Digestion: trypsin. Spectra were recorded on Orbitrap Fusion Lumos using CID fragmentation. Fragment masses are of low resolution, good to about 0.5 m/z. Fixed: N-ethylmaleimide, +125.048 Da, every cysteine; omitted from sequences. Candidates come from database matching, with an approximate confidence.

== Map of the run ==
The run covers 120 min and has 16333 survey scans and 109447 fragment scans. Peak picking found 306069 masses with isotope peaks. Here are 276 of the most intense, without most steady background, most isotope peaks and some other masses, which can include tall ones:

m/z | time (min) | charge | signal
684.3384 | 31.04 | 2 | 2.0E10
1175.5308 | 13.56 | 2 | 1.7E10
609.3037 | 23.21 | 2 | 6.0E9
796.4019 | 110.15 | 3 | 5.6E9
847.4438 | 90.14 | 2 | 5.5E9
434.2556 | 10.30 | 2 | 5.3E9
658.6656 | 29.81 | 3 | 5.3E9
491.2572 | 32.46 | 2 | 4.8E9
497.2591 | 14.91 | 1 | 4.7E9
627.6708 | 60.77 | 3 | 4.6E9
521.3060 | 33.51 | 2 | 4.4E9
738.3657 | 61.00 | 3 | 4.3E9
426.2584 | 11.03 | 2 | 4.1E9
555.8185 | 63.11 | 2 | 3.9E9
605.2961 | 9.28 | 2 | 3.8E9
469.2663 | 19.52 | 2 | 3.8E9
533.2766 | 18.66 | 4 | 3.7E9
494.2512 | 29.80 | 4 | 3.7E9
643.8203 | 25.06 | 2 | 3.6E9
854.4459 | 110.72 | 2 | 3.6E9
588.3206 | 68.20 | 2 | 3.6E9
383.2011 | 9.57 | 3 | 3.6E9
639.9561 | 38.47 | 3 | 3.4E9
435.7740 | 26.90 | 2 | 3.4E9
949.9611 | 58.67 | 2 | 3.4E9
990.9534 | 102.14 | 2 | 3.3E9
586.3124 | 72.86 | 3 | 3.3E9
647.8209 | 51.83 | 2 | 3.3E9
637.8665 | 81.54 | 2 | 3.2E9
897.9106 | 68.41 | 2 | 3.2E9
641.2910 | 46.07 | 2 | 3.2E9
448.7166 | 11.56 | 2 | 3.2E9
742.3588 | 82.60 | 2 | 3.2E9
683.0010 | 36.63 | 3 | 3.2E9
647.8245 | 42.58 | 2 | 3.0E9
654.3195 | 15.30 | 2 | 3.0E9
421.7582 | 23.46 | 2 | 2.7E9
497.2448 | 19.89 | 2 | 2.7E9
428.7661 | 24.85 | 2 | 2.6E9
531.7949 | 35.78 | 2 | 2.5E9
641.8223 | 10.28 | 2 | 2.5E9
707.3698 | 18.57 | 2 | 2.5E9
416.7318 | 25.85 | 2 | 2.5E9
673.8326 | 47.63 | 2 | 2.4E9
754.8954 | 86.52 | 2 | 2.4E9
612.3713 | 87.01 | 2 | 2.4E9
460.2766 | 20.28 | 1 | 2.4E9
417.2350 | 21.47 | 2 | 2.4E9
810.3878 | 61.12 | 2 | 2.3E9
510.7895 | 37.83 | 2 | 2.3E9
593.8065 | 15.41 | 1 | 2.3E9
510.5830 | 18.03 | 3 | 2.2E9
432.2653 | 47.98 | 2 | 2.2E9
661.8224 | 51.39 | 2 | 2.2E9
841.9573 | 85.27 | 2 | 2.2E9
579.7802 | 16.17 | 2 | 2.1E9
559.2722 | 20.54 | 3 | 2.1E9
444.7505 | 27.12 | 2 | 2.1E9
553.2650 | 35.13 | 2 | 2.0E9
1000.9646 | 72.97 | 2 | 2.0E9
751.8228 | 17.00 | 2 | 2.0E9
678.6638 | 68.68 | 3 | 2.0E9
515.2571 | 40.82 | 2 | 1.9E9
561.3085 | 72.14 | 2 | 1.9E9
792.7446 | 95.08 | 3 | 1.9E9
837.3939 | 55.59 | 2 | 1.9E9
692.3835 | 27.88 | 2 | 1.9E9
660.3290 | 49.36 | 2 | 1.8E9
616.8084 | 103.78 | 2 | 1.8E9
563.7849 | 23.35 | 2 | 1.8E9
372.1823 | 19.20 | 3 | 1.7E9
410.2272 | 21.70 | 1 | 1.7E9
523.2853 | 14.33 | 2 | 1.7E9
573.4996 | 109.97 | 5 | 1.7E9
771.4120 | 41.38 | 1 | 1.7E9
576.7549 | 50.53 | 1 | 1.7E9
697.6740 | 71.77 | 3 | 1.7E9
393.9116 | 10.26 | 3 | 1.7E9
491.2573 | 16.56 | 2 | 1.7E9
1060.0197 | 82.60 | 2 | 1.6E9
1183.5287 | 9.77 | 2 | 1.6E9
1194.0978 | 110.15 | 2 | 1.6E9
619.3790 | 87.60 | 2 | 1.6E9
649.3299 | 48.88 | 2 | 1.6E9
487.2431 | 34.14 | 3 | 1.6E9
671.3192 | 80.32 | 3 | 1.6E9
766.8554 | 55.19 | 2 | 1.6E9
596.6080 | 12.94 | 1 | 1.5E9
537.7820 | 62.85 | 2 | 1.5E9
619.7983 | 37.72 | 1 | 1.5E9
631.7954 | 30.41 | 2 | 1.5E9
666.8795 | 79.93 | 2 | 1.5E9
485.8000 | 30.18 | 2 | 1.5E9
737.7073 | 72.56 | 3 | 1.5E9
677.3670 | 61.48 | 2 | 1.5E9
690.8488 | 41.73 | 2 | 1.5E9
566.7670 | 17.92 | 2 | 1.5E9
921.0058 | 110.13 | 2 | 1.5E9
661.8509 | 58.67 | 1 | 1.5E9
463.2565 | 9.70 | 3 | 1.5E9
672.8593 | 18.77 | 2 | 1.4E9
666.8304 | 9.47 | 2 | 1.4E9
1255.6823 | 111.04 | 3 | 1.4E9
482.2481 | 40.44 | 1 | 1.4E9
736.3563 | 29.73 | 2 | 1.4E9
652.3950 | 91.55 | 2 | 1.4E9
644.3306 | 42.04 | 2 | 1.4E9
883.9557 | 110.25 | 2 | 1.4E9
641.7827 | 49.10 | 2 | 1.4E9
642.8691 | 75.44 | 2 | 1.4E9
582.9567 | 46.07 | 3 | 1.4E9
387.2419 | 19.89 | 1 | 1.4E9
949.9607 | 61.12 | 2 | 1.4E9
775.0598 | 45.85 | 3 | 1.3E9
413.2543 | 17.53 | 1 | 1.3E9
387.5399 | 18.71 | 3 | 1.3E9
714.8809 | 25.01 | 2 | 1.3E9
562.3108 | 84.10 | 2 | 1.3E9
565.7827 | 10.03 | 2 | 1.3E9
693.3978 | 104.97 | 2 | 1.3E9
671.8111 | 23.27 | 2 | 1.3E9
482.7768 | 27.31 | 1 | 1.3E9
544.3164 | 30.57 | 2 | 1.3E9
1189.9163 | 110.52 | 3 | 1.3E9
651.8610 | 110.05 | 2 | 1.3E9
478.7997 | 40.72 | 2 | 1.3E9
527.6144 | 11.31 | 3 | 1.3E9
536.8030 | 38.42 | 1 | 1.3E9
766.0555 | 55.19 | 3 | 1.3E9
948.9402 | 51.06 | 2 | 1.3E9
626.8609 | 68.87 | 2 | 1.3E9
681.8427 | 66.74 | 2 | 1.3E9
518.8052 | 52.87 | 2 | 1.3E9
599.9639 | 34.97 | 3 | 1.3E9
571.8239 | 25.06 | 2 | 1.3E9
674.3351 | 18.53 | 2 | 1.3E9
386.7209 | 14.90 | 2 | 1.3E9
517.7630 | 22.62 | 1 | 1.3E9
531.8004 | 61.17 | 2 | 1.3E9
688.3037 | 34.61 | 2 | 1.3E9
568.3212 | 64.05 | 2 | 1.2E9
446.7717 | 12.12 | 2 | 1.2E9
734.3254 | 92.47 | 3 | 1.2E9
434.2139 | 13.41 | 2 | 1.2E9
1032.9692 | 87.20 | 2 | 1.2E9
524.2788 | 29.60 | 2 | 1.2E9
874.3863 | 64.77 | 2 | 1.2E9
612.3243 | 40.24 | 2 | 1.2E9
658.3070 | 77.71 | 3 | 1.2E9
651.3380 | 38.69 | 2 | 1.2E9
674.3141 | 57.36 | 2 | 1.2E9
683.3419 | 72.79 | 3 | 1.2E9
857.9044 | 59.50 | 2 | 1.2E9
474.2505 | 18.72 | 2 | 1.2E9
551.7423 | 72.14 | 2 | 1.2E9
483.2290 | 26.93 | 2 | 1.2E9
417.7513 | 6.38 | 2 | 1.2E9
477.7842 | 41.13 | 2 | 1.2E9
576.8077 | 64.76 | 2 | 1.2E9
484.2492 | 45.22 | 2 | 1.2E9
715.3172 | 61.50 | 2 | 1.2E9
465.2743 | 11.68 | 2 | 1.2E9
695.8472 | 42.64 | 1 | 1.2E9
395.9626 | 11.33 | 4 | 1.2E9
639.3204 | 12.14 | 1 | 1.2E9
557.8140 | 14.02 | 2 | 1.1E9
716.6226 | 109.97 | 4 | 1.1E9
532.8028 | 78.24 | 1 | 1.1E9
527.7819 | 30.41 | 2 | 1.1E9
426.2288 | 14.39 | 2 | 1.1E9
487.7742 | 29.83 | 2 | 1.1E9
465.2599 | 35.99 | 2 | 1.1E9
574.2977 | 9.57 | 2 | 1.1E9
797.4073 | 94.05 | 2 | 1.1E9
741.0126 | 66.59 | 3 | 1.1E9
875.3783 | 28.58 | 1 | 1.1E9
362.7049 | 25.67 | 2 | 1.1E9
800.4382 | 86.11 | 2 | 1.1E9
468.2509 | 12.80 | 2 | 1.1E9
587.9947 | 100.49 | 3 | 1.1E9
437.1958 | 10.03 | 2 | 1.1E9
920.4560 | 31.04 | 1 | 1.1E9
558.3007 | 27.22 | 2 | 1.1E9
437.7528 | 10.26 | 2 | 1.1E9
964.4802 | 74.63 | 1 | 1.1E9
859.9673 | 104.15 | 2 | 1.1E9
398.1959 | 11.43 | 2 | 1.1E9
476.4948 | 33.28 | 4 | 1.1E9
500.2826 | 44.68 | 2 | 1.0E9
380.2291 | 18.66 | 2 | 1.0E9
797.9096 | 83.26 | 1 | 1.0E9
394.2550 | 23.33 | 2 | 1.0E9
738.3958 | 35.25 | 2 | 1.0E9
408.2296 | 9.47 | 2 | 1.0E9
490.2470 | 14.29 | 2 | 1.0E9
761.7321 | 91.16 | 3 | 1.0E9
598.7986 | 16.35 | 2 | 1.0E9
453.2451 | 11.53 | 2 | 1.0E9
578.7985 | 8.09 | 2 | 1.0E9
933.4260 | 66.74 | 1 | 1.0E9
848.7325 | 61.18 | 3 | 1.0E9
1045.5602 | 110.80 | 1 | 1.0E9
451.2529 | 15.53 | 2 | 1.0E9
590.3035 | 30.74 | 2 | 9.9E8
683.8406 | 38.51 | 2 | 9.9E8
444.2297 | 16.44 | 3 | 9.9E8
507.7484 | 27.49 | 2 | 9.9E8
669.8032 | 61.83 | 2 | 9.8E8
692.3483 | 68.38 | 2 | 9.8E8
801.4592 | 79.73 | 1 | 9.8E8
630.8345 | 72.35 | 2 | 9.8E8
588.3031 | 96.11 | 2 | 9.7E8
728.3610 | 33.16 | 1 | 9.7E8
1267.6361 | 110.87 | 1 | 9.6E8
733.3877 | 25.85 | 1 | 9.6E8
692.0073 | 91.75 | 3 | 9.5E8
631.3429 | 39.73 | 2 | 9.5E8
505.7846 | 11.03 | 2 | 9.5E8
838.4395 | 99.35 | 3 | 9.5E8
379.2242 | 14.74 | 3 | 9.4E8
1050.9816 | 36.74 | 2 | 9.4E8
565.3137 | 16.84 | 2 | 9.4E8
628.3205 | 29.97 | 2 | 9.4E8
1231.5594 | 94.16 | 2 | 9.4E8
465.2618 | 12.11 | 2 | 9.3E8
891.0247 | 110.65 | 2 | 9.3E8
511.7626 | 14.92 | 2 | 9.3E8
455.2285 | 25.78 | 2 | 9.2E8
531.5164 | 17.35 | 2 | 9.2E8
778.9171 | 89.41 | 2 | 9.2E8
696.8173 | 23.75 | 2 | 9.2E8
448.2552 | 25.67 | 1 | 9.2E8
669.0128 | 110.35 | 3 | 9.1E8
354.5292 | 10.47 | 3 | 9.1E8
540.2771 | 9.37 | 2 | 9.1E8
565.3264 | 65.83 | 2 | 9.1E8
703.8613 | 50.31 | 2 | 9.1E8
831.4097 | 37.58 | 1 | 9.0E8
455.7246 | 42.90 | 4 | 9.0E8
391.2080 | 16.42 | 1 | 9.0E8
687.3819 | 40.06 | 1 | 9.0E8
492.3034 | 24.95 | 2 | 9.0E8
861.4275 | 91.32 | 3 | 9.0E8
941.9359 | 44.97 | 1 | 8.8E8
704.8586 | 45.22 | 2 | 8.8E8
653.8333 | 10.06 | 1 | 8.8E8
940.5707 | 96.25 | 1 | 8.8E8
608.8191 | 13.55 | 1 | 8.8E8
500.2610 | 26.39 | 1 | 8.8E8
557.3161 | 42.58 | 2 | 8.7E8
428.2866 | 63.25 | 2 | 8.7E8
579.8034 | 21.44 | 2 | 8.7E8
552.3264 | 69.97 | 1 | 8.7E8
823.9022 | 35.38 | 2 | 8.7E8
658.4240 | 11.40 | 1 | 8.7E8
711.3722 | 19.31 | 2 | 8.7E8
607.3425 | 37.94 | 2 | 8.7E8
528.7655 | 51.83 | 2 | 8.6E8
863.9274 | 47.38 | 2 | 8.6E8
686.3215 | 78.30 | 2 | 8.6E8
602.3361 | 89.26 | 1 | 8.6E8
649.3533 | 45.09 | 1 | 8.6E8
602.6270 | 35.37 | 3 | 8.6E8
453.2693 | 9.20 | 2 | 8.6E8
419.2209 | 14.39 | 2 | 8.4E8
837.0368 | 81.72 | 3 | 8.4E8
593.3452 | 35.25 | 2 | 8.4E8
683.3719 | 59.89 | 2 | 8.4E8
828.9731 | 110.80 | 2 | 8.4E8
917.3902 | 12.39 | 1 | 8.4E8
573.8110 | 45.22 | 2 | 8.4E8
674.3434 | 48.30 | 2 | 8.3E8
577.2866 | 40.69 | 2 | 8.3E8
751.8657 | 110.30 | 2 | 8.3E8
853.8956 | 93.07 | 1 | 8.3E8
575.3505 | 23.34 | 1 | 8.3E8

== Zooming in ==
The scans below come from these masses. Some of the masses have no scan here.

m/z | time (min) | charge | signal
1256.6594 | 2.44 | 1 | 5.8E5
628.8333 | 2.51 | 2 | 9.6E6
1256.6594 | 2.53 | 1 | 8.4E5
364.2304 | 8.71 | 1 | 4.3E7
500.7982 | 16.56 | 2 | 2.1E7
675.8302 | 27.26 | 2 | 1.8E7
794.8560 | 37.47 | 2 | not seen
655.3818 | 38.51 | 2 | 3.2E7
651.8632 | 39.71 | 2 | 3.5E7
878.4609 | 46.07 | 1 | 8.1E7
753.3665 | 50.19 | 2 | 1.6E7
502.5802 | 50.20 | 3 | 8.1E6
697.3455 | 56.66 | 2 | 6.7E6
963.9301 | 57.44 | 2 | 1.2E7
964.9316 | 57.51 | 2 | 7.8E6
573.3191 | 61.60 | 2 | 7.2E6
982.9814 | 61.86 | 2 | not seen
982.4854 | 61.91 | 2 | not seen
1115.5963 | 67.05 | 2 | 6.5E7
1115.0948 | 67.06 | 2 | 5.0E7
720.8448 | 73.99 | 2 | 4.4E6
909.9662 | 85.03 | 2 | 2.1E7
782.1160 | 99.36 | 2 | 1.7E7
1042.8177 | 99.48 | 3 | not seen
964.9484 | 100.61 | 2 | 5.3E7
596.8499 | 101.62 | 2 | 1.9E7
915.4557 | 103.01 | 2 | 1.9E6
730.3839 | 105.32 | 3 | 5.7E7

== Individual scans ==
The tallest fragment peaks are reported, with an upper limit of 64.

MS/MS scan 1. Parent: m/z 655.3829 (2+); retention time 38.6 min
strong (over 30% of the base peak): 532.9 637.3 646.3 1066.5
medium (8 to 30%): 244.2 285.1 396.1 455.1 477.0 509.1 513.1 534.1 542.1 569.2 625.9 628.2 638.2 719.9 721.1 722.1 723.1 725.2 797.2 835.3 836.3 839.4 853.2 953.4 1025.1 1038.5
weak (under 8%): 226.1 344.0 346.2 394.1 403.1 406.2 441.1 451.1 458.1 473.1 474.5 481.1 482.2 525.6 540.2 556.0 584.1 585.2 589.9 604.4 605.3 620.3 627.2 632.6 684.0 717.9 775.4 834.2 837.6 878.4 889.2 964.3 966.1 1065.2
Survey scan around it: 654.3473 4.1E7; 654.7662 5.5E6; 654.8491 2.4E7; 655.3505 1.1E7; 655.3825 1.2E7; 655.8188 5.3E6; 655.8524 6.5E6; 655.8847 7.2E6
ID: RQLDIVNNLPK
Confidence: firm
Labelled peaks: 226.1 y2-H2O+, 244.2 y2+, 285.1 b2+, 513.1 b4+, 585.2 y5+, 646.3 precursor-H2O++, 725.2 b6+, 797.2 y7+, 839.4 b7+, 953.4 b8+, 1038.5 a9+, 1066.5 b9+

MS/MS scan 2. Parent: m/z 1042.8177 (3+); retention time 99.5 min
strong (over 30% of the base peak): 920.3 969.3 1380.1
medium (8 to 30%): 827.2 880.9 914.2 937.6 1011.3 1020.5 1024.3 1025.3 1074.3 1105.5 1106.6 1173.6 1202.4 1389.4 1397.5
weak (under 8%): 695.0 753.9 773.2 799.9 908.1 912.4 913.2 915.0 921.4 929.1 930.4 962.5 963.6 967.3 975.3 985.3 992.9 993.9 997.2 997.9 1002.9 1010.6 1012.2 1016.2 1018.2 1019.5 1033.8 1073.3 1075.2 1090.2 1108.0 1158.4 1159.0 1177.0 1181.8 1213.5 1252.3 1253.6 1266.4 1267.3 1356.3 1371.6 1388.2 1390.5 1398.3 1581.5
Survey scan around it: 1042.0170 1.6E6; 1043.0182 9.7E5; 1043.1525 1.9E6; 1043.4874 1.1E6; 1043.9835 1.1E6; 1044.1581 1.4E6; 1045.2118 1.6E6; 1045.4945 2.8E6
ID: GYFPEESHVGYVTNGVHFPTWSATEWK via the M+1 peak
Confidence: tentative
Runners-up: GYFPEESHVGYVTN(deam)GVHFPTWSATEWK - tentative
A deamidated peptide is hard to tell from a heavier isotope of the unmodified one.
Labelled peaks (best match): 880.9 y15++, 914.2 y24-H2O+++, 920.3 y24+++, 937.6 b17++, 969.3 y25+++, 1011.3 b18++, 1090.2 y19++, 1105.5 y9+, 1106.6 y9+ isotope, 1202.4 y21++, 1380.1 y24++, 1397.5 b25++

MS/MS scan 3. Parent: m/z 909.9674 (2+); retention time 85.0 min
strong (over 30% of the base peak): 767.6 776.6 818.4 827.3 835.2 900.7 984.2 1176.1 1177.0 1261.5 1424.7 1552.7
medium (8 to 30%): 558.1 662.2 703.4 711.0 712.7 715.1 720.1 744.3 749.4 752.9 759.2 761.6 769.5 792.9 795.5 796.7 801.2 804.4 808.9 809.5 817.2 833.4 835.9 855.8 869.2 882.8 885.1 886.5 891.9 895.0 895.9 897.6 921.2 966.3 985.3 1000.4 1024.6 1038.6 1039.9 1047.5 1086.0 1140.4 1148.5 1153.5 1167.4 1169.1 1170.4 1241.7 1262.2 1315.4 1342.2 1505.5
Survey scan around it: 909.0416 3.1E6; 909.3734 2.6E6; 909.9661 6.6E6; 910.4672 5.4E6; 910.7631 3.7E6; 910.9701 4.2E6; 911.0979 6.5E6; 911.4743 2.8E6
ID: ITVYTTRPDTLYGATF
Confidence: firm
Labelled peaks: 558.1 y5+, 776.6 b14++, 817.2 b7-H2O+, 818.4 b7-NH3+, 827.3 b15++, 835.2 b7+, 869.2 y8-H2O+, 900.7 precursor-H2O++, 966.3 y9-H2O+, 984.2 y9+, 985.3 y9+ isotope, 1047.5 b9+, 1140.4 y10+, 1148.5 b10+, 1241.7 y11+, 1261.5 b11+, 1424.7 b12+, 1505.5 y13+, 1552.7 b14+

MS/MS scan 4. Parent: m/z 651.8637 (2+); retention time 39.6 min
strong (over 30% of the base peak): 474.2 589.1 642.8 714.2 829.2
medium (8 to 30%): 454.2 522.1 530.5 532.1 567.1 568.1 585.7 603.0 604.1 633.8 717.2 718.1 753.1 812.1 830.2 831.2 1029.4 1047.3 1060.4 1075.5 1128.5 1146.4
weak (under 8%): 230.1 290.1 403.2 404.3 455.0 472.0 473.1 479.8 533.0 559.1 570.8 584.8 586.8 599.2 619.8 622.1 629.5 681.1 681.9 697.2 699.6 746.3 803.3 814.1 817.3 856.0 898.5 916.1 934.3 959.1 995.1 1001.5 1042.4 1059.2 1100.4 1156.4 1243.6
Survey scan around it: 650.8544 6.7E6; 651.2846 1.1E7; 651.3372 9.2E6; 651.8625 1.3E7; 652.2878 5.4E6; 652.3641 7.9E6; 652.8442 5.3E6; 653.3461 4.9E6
ID: RVIMVDDSIVR
Confidence: firm
Labelled peaks: 474.2 y4+, 589.1 y5+, 599.2 b5+, 642.8 precursor-H2O++, 697.2 b6-NH3+, 714.2 b6+, 803.3 y7+, 812.1 b7-NH3+, 829.2 b7+, 830.2 b7+ isotope, 934.3 y8+, 1029.4 b9+, 1047.3 y9+, 1100.4 a10+, 1128.5 b10+, 1146.4 y10+

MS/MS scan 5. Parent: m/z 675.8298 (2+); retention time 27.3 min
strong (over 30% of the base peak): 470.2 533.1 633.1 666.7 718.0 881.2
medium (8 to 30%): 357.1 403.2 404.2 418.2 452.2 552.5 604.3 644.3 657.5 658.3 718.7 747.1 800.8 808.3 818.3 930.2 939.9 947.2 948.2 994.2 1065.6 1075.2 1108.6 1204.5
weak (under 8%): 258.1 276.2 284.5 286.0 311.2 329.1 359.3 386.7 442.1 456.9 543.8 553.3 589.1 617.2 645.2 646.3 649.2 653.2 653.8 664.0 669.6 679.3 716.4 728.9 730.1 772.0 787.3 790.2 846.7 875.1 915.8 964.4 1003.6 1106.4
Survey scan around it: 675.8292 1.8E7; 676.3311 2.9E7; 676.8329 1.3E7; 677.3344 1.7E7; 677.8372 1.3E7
ID: GDIALYNAEQEK
Confidence: firm
Labelled peaks: 286.0 b3+, 329.1 a4+, 357.1 b4+, 404.2 y3+, 442.1 a5+, 452.2 b5-H2O+, 470.2 b5+, 533.1 y4+, 604.3 y5+, 633.1 b6+, 666.7 precursor-H2O++, 718.0 y6+, 730.1 b7-NH3+, 747.1 b7+, 790.2 a8+, 818.3 b8+, 881.2 y7+, 930.2 b9-NH3+, 947.2 b9+, 994.2 y8+, 1065.6 y9+, 1075.2 b10+, 1204.5 b11+

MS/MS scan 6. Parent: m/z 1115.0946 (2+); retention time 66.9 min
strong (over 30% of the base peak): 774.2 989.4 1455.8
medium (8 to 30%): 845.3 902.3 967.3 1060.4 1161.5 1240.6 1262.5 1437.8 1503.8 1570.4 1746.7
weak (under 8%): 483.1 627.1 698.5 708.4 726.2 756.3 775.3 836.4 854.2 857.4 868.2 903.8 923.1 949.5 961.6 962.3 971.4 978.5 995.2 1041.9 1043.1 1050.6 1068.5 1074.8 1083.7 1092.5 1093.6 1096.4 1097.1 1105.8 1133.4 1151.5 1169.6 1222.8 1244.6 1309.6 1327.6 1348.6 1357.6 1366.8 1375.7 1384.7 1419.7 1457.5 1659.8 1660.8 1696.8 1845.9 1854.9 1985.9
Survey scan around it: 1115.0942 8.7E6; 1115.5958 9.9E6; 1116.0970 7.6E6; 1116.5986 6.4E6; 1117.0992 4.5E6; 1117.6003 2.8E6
ID: ALAGAVSGVQITTASGAPGSGTSIR
Confidence: firm
Labelled peaks: 708.4 b9-H2O+, 726.2 b9+, 756.3 y8-H2O+, 774.2 y8+, 775.3 y8+ isotope, 845.3 y9+, 854.2 b10+, 902.3 y10+, 949.5 b11-H2O+, 967.3 b11+, 971.4 y11-H2O+, 989.4 y11+, 1050.6 b12-H2O+, 1060.4 y12+, 1068.5 b12+, 1151.5 b13-H2O+, 1161.5 y13+, 1169.6 b13+, 1240.6 b14+, 1244.6 y14-H2O+, 1262.5 y14+, 1309.6 b15-H2O+, 1327.6 b15+, 1375.7 y15+, 1384.7 b16+, 1437.8 b17-H2O+, 1455.8 b17+, 1503.8 y16+, 1659.8 y18+, 1660.8 y18+ isotope, 1696.8 b20+, 1746.7 y19+, 1854.9 b22+

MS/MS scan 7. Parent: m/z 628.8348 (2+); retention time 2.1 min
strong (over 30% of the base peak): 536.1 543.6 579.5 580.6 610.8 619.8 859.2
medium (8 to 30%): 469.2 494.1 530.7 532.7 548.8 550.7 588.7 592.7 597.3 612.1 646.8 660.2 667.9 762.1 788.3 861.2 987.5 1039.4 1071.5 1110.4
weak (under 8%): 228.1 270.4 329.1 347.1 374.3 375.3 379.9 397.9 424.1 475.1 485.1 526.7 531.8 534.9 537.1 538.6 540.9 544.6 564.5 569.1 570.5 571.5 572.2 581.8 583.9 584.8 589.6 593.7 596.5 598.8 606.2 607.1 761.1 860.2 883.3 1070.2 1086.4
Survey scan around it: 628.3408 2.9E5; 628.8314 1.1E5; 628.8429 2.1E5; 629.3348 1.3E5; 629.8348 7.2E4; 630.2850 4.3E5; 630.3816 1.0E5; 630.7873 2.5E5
ID: AVVQAQANQEAK
Confidence: firm
Labelled peaks: 329.1 y3-H2O+, 347.1 y3+, 397.9 b4+, 469.2 b5+, 475.1 y4+, 494.1 y9++, 543.6 y10++, 572.2 y5-NH3+, 597.3 b6+, 619.8 precursor-H2O++, 660.2 y6+, 788.3 y7+, 859.2 y8+, 860.2 y8+ isotope, 987.5 y9+, 1039.4 b10+, 1086.4 y10+, 1110.4 b11+

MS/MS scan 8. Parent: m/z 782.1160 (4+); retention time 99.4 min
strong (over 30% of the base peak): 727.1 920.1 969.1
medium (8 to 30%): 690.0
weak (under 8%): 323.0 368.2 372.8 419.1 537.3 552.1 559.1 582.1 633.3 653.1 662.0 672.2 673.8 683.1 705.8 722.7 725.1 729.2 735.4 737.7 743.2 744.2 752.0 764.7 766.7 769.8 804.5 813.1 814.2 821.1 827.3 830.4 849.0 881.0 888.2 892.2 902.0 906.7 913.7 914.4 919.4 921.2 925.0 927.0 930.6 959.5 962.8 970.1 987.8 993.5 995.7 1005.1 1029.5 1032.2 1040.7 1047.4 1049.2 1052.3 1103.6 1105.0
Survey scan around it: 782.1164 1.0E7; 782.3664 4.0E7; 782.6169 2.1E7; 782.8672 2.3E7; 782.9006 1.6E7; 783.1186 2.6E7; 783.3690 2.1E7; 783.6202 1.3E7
ID: GYFPEESHVGYVTNGVHFPTWSATEWK
Confidence: good
Labelled peaks: 368.2 b3+, 727.1 y19+++, 830.4 y14++, 881.0 y15++, 920.1 y24+++, 930.6 y16++, 969.1 y25+++

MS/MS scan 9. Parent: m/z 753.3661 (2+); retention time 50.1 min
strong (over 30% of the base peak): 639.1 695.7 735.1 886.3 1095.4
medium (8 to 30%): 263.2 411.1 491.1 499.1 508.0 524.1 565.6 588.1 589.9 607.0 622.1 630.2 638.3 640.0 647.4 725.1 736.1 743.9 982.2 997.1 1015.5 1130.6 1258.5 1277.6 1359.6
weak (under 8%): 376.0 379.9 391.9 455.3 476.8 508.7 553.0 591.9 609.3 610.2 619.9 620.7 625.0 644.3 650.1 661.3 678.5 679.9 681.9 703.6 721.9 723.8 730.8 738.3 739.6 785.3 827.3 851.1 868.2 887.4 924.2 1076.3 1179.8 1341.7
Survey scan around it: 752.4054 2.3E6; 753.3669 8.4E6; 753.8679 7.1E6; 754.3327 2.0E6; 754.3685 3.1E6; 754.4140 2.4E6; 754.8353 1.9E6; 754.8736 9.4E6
ID: DIFDEPQHIYTK
Confidence: firm
Labelled peaks: 376.0 b3+, 411.1 y3+, 491.1 b4+, 524.1 y4+, 565.6 y9++, 639.1 y10++, 644.3 y5-NH3+, 661.3 y5+, 695.7 y11++, 827.3 b7-H2O+, 886.3 y7+, 887.4 y7+ isotope, 982.2 b8+, 1015.5 y8+, 1095.4 b9+, 1130.6 y9+, 1258.5 b10+, 1277.6 y10+, 1341.7 b11-H2O+, 1359.6 b11+

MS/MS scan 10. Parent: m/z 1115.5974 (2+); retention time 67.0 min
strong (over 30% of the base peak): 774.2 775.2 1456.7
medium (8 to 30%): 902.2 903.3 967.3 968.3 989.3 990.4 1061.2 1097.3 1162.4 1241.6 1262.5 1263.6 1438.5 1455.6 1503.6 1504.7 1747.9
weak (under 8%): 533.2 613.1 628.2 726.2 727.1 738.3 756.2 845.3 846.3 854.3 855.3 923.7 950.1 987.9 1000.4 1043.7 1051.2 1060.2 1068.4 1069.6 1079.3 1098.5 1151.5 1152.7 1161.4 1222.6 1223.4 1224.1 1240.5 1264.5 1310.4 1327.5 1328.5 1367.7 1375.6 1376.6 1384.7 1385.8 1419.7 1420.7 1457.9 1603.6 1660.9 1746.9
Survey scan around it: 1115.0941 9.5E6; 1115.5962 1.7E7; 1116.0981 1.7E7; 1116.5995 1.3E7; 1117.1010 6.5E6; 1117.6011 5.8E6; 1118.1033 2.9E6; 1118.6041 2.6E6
ID: ALAGAVSGVQITTASGAPGSGTSIR via the M+1 peak
Confidence: good
Runners-up: ALAGAVSGVQ(deam)ITTASGAPGSGTSIR - speculative
A deamidated peptide is hard to tell from a heavier isotope of the unmodified one.
Labelled peaks (best match): 533.2 y5+, 726.2 b9+, 756.2 y8-H2O+, 774.2 y8+, 775.2 y8+ isotope, 845.3 y9+, 846.3 y9+ isotope, 854.3 b10+, 902.2 y10+, 903.3 y10+ isotope, 967.3 b11+, 989.3 y11+, 990.4 y11+ isotope, 1068.4 b12+, 1069.6 b12+ isotope, 1151.5 b13-H2O+, 1161.4 y13+, 1222.6 b14-H2O+, 1240.5 b14+, 1262.5 y14+, 1327.5 b15+, 1367.7 b16-NH3+, 1375.6 y15+, 1376.6 y15+ isotope, 1384.7 b16+, 1438.5 b17-NH3+, 1455.6 b17+, 1503.6 y16+

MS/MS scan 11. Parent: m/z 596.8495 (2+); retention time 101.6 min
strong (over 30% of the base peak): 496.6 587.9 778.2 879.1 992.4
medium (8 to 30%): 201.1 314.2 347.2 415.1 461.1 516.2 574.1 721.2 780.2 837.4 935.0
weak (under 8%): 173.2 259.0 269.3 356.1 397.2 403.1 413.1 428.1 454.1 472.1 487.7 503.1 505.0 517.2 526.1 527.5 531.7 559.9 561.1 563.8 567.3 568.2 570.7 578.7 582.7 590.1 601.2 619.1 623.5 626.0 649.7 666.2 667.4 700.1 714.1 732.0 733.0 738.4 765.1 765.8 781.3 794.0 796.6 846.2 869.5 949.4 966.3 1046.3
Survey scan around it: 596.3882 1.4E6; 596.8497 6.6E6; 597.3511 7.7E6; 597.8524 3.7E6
ID: SIITGFLNSIK
Confidence: firm
Labelled peaks: 201.1 b2+, 314.2 b3+, 347.2 y3+, 415.1 b4+, 454.1 b5-H2O+, 461.1 y4+, 472.1 b5+, 496.6 y9++, 574.1 y5+, 587.9 precursor-H2O++, 601.2 b6-H2O+, 619.1 b6+, 721.2 y6+, 778.2 y7+, 846.2 b8+, 879.1 y8+, 992.4 y9+, 1046.3 b10+

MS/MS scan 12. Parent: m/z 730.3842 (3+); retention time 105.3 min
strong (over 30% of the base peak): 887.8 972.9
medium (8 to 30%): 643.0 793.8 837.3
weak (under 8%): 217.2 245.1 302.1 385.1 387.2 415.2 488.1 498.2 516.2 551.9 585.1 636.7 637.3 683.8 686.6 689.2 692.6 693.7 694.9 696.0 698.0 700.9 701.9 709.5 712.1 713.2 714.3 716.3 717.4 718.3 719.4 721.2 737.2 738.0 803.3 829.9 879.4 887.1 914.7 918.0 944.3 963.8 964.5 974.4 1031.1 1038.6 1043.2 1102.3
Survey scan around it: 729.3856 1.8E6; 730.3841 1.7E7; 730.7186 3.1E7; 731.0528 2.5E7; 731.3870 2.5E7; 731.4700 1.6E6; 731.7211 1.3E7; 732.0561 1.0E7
ID: LMGLTSLSNAVALDNYTHIR
Confidence: firm
Labelled peaks: 217.2 a2+, 245.1 b2+, 302.1 b3+, 387.2 a4+, 415.2 b4+, 516.2 b5+, 643.0 y18-H2O+++, 793.8 y14++, 837.3 y15++, 887.8 y16++, 972.9 y18++, 1038.6 y19++

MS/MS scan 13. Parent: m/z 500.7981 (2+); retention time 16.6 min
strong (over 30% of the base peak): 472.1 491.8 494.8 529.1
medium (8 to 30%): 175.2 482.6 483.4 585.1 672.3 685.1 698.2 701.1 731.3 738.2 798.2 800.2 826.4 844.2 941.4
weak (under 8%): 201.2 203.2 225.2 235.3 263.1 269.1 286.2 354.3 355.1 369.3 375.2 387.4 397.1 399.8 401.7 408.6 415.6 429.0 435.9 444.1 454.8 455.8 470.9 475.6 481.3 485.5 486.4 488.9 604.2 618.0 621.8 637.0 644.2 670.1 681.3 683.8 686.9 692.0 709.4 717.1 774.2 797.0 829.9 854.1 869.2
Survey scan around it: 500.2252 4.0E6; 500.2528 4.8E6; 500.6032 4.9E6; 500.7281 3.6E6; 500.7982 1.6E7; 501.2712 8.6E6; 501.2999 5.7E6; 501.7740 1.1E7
ID: RISDLIQR
Confidence: good
Labelled peaks: 175.2 y1+, 472.1 b4+, 491.8 precursor-H2O++, 529.1 y4+, 585.1 b5+, 644.2 y5+, 681.3 b6-NH3+, 698.2 b6+, 731.3 y6+, 826.4 b7+, 844.2 y7+

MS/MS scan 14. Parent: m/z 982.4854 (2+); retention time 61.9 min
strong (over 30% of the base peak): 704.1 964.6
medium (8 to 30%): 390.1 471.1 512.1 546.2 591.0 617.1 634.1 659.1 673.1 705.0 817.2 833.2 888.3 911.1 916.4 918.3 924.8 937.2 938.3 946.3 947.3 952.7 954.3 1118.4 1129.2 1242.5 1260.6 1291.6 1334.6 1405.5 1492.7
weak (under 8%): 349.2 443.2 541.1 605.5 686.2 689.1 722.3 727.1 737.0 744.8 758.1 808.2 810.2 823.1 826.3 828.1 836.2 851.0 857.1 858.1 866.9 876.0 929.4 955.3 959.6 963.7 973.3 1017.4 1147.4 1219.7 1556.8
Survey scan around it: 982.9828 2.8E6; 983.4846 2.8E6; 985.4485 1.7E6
ID: EGTALSADTTEALSAGVSGAR
Confidence: firm
Labelled peaks: 390.1 y4+, 471.1 y5-H2O+, 541.1 b6-H2O+, 546.2 y6+, 617.1 y7+, 686.2 y8-H2O+, 704.1 y8+, 705.0 y8+ isotope, 727.1 b8-H2O+, 817.2 y9+, 888.3 y10+, 918.3 y20++, 929.4 b10-H2O+, 973.3 precursor-H2O++, 1017.4 y11+, 1118.4 y12+, 1129.2 b12-H2O+, 1147.4 b12+, 1242.5 b13-H2O+, 1260.6 b13+, 1334.6 y14+, 1405.5 y15+, 1492.7 y16+

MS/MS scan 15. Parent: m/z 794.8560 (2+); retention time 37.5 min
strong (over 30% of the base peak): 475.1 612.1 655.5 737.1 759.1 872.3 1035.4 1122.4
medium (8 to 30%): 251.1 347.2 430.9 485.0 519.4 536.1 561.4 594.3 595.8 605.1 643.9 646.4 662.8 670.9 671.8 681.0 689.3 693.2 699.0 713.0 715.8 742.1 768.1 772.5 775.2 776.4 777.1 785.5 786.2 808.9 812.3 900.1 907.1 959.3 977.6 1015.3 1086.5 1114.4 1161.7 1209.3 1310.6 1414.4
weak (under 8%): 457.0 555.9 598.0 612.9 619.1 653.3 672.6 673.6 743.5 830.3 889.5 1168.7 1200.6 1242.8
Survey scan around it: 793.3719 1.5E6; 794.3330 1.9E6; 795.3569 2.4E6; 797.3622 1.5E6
ID: DYTSSYIFHQGDR
Confidence: firm
Labelled peaks: 251.1 a2+, 347.2 y3+, 457.0 y4-H2O+, 475.1 y4+, 536.1 b5-H2O+, 605.1 y10++, 612.1 y5+, 655.5 y11++, 737.1 y12++, 759.1 y6+, 812.3 b7-H2O+, 830.3 b7+, 872.3 y7+, 959.3 b8-H2O+, 1035.4 y8+, 1114.4 b9+, 1122.4 y9+, 1209.3 y10+, 1310.6 y11+, 1414.4 b12+

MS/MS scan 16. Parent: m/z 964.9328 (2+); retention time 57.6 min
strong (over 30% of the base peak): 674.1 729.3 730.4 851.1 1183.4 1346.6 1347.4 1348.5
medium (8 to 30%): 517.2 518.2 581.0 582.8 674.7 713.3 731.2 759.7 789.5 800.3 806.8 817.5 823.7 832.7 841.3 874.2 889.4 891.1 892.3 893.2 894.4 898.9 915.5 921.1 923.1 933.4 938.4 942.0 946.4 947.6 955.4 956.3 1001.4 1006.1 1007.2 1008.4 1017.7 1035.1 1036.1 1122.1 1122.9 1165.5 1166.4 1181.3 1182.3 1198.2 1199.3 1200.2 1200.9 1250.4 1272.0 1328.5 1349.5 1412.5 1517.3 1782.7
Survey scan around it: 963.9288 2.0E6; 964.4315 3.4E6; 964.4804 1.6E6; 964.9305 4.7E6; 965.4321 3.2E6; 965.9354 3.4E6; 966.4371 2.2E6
ID: FFDGNPQDNYPDQLEK via the M+2 peak
Confidence: tentative
Runners-up: FFDGNPQDN(deam)YPDQLEK via the M+1 peak - speculative
A deamidated peptide is hard to tell from a heavier isotope of the unmodified one.
Labelled peaks (best match): 517.2 y4+, 581.0 b5+, 674.1 y11++, 729.3 y6+, 730.4 y6+ isotope, 892.3 y7+, 1181.3 b10-NH3+, 1346.6 y11+

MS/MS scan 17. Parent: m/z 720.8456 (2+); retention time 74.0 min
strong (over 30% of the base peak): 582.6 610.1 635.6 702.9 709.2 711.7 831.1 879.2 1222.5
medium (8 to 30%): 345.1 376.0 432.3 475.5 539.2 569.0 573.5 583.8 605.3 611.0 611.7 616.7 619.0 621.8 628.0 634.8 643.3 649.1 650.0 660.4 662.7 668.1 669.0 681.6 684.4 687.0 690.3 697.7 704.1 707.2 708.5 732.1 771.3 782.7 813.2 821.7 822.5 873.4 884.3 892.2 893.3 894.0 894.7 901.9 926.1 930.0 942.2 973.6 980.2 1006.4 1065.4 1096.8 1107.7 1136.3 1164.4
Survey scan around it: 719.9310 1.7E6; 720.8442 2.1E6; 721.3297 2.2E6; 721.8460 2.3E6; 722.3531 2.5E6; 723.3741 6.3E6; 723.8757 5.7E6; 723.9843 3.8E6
ID: FADCGLVAYAASK
Confidence: firm
Labelled peaks: 376.0 y4+, 539.2 y5+, 610.1 y6+, 611.0 y6+ isotope, 611.7 y11++, 619.0 b5+, 709.2 y7+, 711.7 precursor-H2O++, 732.1 b6+, 813.2 b7-H2O+, 831.1 b7+, 879.2 y9+, 1065.4 b9+, 1136.3 b10+, 1222.5 y11+

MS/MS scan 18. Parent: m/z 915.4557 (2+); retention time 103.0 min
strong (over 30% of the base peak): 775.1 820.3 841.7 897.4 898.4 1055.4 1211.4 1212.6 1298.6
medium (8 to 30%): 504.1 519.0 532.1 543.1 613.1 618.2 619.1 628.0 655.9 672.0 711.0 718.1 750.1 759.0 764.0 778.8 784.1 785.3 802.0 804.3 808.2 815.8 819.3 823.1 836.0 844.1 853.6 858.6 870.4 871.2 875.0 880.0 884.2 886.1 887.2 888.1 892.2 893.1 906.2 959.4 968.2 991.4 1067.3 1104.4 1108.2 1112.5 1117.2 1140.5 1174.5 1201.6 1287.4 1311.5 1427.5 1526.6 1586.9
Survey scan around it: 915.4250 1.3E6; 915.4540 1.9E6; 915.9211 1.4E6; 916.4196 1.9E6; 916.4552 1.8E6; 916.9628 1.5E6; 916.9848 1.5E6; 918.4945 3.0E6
ID: DADAAVLGASALGWEVRE
Confidence: firm
Labelled peaks: 532.1 y4+, 543.1 b6+, 628.0 a7+, 655.9 b7+, 718.1 y5+, 775.1 y6+, 784.1 b9+, 785.3 b9+ isotope, 841.7 b17++, 871.2 b10+, 906.2 precursor-H2O++, 959.4 y8+, 1055.4 b12+, 1112.5 b13+, 1174.5 y11+, 1287.4 y12+, 1298.6 b14+, 1427.5 b15+, 1526.6 b16+

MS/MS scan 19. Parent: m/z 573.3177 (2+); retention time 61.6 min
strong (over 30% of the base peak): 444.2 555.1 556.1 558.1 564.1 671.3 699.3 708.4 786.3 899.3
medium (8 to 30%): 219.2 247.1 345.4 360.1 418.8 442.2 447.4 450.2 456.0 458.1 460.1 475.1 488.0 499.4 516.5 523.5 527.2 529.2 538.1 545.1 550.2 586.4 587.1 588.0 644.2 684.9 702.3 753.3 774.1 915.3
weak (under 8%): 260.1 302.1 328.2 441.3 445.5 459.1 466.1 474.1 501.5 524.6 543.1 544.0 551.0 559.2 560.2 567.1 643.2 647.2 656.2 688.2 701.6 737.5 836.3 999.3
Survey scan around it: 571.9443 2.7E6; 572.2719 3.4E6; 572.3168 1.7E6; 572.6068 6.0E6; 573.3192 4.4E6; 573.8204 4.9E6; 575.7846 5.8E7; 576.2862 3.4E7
ID: VCFLGGRLR
Confidence: speculative
Labelled peaks: 328.2 b2+, 444.2 y3+, 458.1 b3-NH3+, 459.1 b3-NH3+ isotope, 475.1 b3+, 558.1 y5+, 559.2 y5+ isotope, 564.1 precursor-H2O++, 671.3 y6+, 702.3 b6+

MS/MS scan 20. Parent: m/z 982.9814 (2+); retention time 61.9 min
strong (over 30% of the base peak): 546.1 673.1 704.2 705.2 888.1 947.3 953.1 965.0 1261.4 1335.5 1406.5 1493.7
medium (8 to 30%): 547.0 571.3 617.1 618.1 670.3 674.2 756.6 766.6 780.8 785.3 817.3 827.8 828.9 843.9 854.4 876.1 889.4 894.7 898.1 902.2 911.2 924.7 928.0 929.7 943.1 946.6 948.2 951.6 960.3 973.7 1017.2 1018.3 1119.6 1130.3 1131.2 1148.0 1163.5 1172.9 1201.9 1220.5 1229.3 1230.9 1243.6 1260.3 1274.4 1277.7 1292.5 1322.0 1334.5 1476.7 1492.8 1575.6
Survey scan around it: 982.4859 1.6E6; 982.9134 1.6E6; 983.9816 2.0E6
ID: EGTALSADTTEALSAGVSGAR via the M+1 peak
Confidence: good
Labelled peaks: 546.1 y6+, 617.1 y7+, 704.2 y8+, 705.2 y8+ isotope, 817.3 y9+, 888.1 y10+, 889.4 y19++, 947.3 b10+, 948.2 b10+ isotope, 1017.2 y11+, 1334.5 y14+

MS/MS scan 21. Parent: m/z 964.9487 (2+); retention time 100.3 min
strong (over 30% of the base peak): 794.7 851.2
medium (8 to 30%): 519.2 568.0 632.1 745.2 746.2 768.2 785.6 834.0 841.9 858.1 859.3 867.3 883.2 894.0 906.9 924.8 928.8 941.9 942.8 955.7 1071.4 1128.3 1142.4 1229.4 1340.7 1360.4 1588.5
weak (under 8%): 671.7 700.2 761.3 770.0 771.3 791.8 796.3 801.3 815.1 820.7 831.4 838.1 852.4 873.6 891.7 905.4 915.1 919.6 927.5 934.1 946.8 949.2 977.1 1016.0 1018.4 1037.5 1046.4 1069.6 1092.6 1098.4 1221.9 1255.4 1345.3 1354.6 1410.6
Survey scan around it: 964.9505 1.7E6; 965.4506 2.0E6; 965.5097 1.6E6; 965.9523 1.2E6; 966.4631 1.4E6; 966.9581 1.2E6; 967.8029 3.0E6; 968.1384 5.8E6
ID: LNIPMMSAGMDTVTEYR
Confidence: firm
Labelled peaks: 671.7 y12-H2O++, 700.2 b6+, 768.2 y6+, 794.7 y14++, 851.2 y15++, 883.2 y7+, 955.7 precursor-H2O++, 1018.4 a10+, 1046.4 b10+, 1071.4 y9+, 1142.4 y10+, 1229.4 y11+, 1360.4 y12+, 1588.5 y14+

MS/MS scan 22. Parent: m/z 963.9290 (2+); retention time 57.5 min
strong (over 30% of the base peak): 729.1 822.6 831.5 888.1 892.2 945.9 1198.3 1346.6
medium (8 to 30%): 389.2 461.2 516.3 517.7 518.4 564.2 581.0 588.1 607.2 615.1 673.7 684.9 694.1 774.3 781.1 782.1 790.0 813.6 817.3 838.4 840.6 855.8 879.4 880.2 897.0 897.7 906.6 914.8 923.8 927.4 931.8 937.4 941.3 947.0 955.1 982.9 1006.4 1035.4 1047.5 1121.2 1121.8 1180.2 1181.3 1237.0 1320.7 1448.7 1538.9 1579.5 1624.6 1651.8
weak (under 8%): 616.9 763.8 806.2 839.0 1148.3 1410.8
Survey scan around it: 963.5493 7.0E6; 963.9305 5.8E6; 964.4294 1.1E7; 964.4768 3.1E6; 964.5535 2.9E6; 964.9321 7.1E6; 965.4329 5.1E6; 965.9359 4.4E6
ID: FFDGNPQDNYPDQLEK
Confidence: firm
Labelled peaks: 389.2 y3+, 564.2 b5-NH3+, 581.0 b5+, 615.1 y5-NH3+, 673.7 y11++, 729.1 y6+, 806.2 b7+, 892.2 y7+, 1006.4 y8+, 1121.2 y9+, 1180.2 b10-H2O+, 1181.3 b10-NH3+, 1198.3 b10+, 1346.6 y11+

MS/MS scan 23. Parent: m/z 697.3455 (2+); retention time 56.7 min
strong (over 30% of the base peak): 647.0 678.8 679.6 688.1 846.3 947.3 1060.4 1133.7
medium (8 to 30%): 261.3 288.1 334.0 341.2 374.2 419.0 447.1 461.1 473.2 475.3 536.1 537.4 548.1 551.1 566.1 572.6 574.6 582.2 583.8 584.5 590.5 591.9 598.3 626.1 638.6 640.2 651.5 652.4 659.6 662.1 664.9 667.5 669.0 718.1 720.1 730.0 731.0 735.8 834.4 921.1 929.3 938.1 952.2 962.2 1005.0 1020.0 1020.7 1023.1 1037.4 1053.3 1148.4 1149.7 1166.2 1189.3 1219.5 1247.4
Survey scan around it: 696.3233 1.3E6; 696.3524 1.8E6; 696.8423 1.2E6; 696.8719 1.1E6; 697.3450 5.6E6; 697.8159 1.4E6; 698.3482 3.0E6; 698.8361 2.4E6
ID: GFEITDEEVINK
Confidence: firm
Labelled peaks: 334.0 b3+, 374.2 y3+, 419.0 a4+, 447.1 b4+, 473.2 y4+, 548.1 b5+, 688.1 precursor-H2O++, 846.3 y7+, 929.3 y8-H2O+, 947.3 y8+, 1060.4 y9+, 1189.3 y10+, 1219.5 a11+, 1247.4 b11+

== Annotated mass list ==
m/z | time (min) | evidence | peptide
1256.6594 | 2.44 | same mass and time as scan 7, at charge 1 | AVVQAQANQEAK
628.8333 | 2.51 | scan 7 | AVVQAQANQEAK
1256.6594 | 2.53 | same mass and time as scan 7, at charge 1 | AVVQAQANQEAK
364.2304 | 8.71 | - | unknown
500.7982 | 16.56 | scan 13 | RISDLIQR
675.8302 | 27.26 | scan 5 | GDIALYNAEQEK
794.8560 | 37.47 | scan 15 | DYTSSYIFHQGDR
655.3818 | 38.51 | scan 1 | RQLDIVNNLPK
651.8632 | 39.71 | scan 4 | RVIMVDDSIVR
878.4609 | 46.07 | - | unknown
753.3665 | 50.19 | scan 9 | DIFDEPQHIYTK
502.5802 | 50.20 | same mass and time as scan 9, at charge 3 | DIFDEPQHIYTK
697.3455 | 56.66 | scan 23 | GFEITDEEVINK
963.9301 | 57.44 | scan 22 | FFDGNPQDNYPDQLEK
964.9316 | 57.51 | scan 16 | FFDGNPQDNYPDQLEK via the M+2 peak (uncertain)
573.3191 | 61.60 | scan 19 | VCFLGGRLR (only a guess)
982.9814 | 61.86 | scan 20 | EGTALSADTTEALSAGVSGAR via the M+1 peak
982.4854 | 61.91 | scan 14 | EGTALSADTTEALSAGVSGAR
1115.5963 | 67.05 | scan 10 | ALAGAVSGVQITTASGAPGSGTSIR via the M+1 peak
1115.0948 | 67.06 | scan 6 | ALAGAVSGVQITTASGAPGSGTSIR
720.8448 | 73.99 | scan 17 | FADCGLVAYAASK
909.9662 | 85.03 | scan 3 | ITVYTTRPDTLYGATF
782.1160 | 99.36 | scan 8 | GYFPEESHVGYVTNGVHFPTWSATEWK
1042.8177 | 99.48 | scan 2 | GYFPEESHVGYVTNGVHFPTWSATEWK via the M+1 peak (uncertain)
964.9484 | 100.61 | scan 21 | LNIPMMSAGMDTVTEYR
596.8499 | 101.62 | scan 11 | SIITGFLNSIK
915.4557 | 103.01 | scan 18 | DADAAVLGASALGWEVRE
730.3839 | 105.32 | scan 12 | LMGLTSLSNAVALDNYTHIR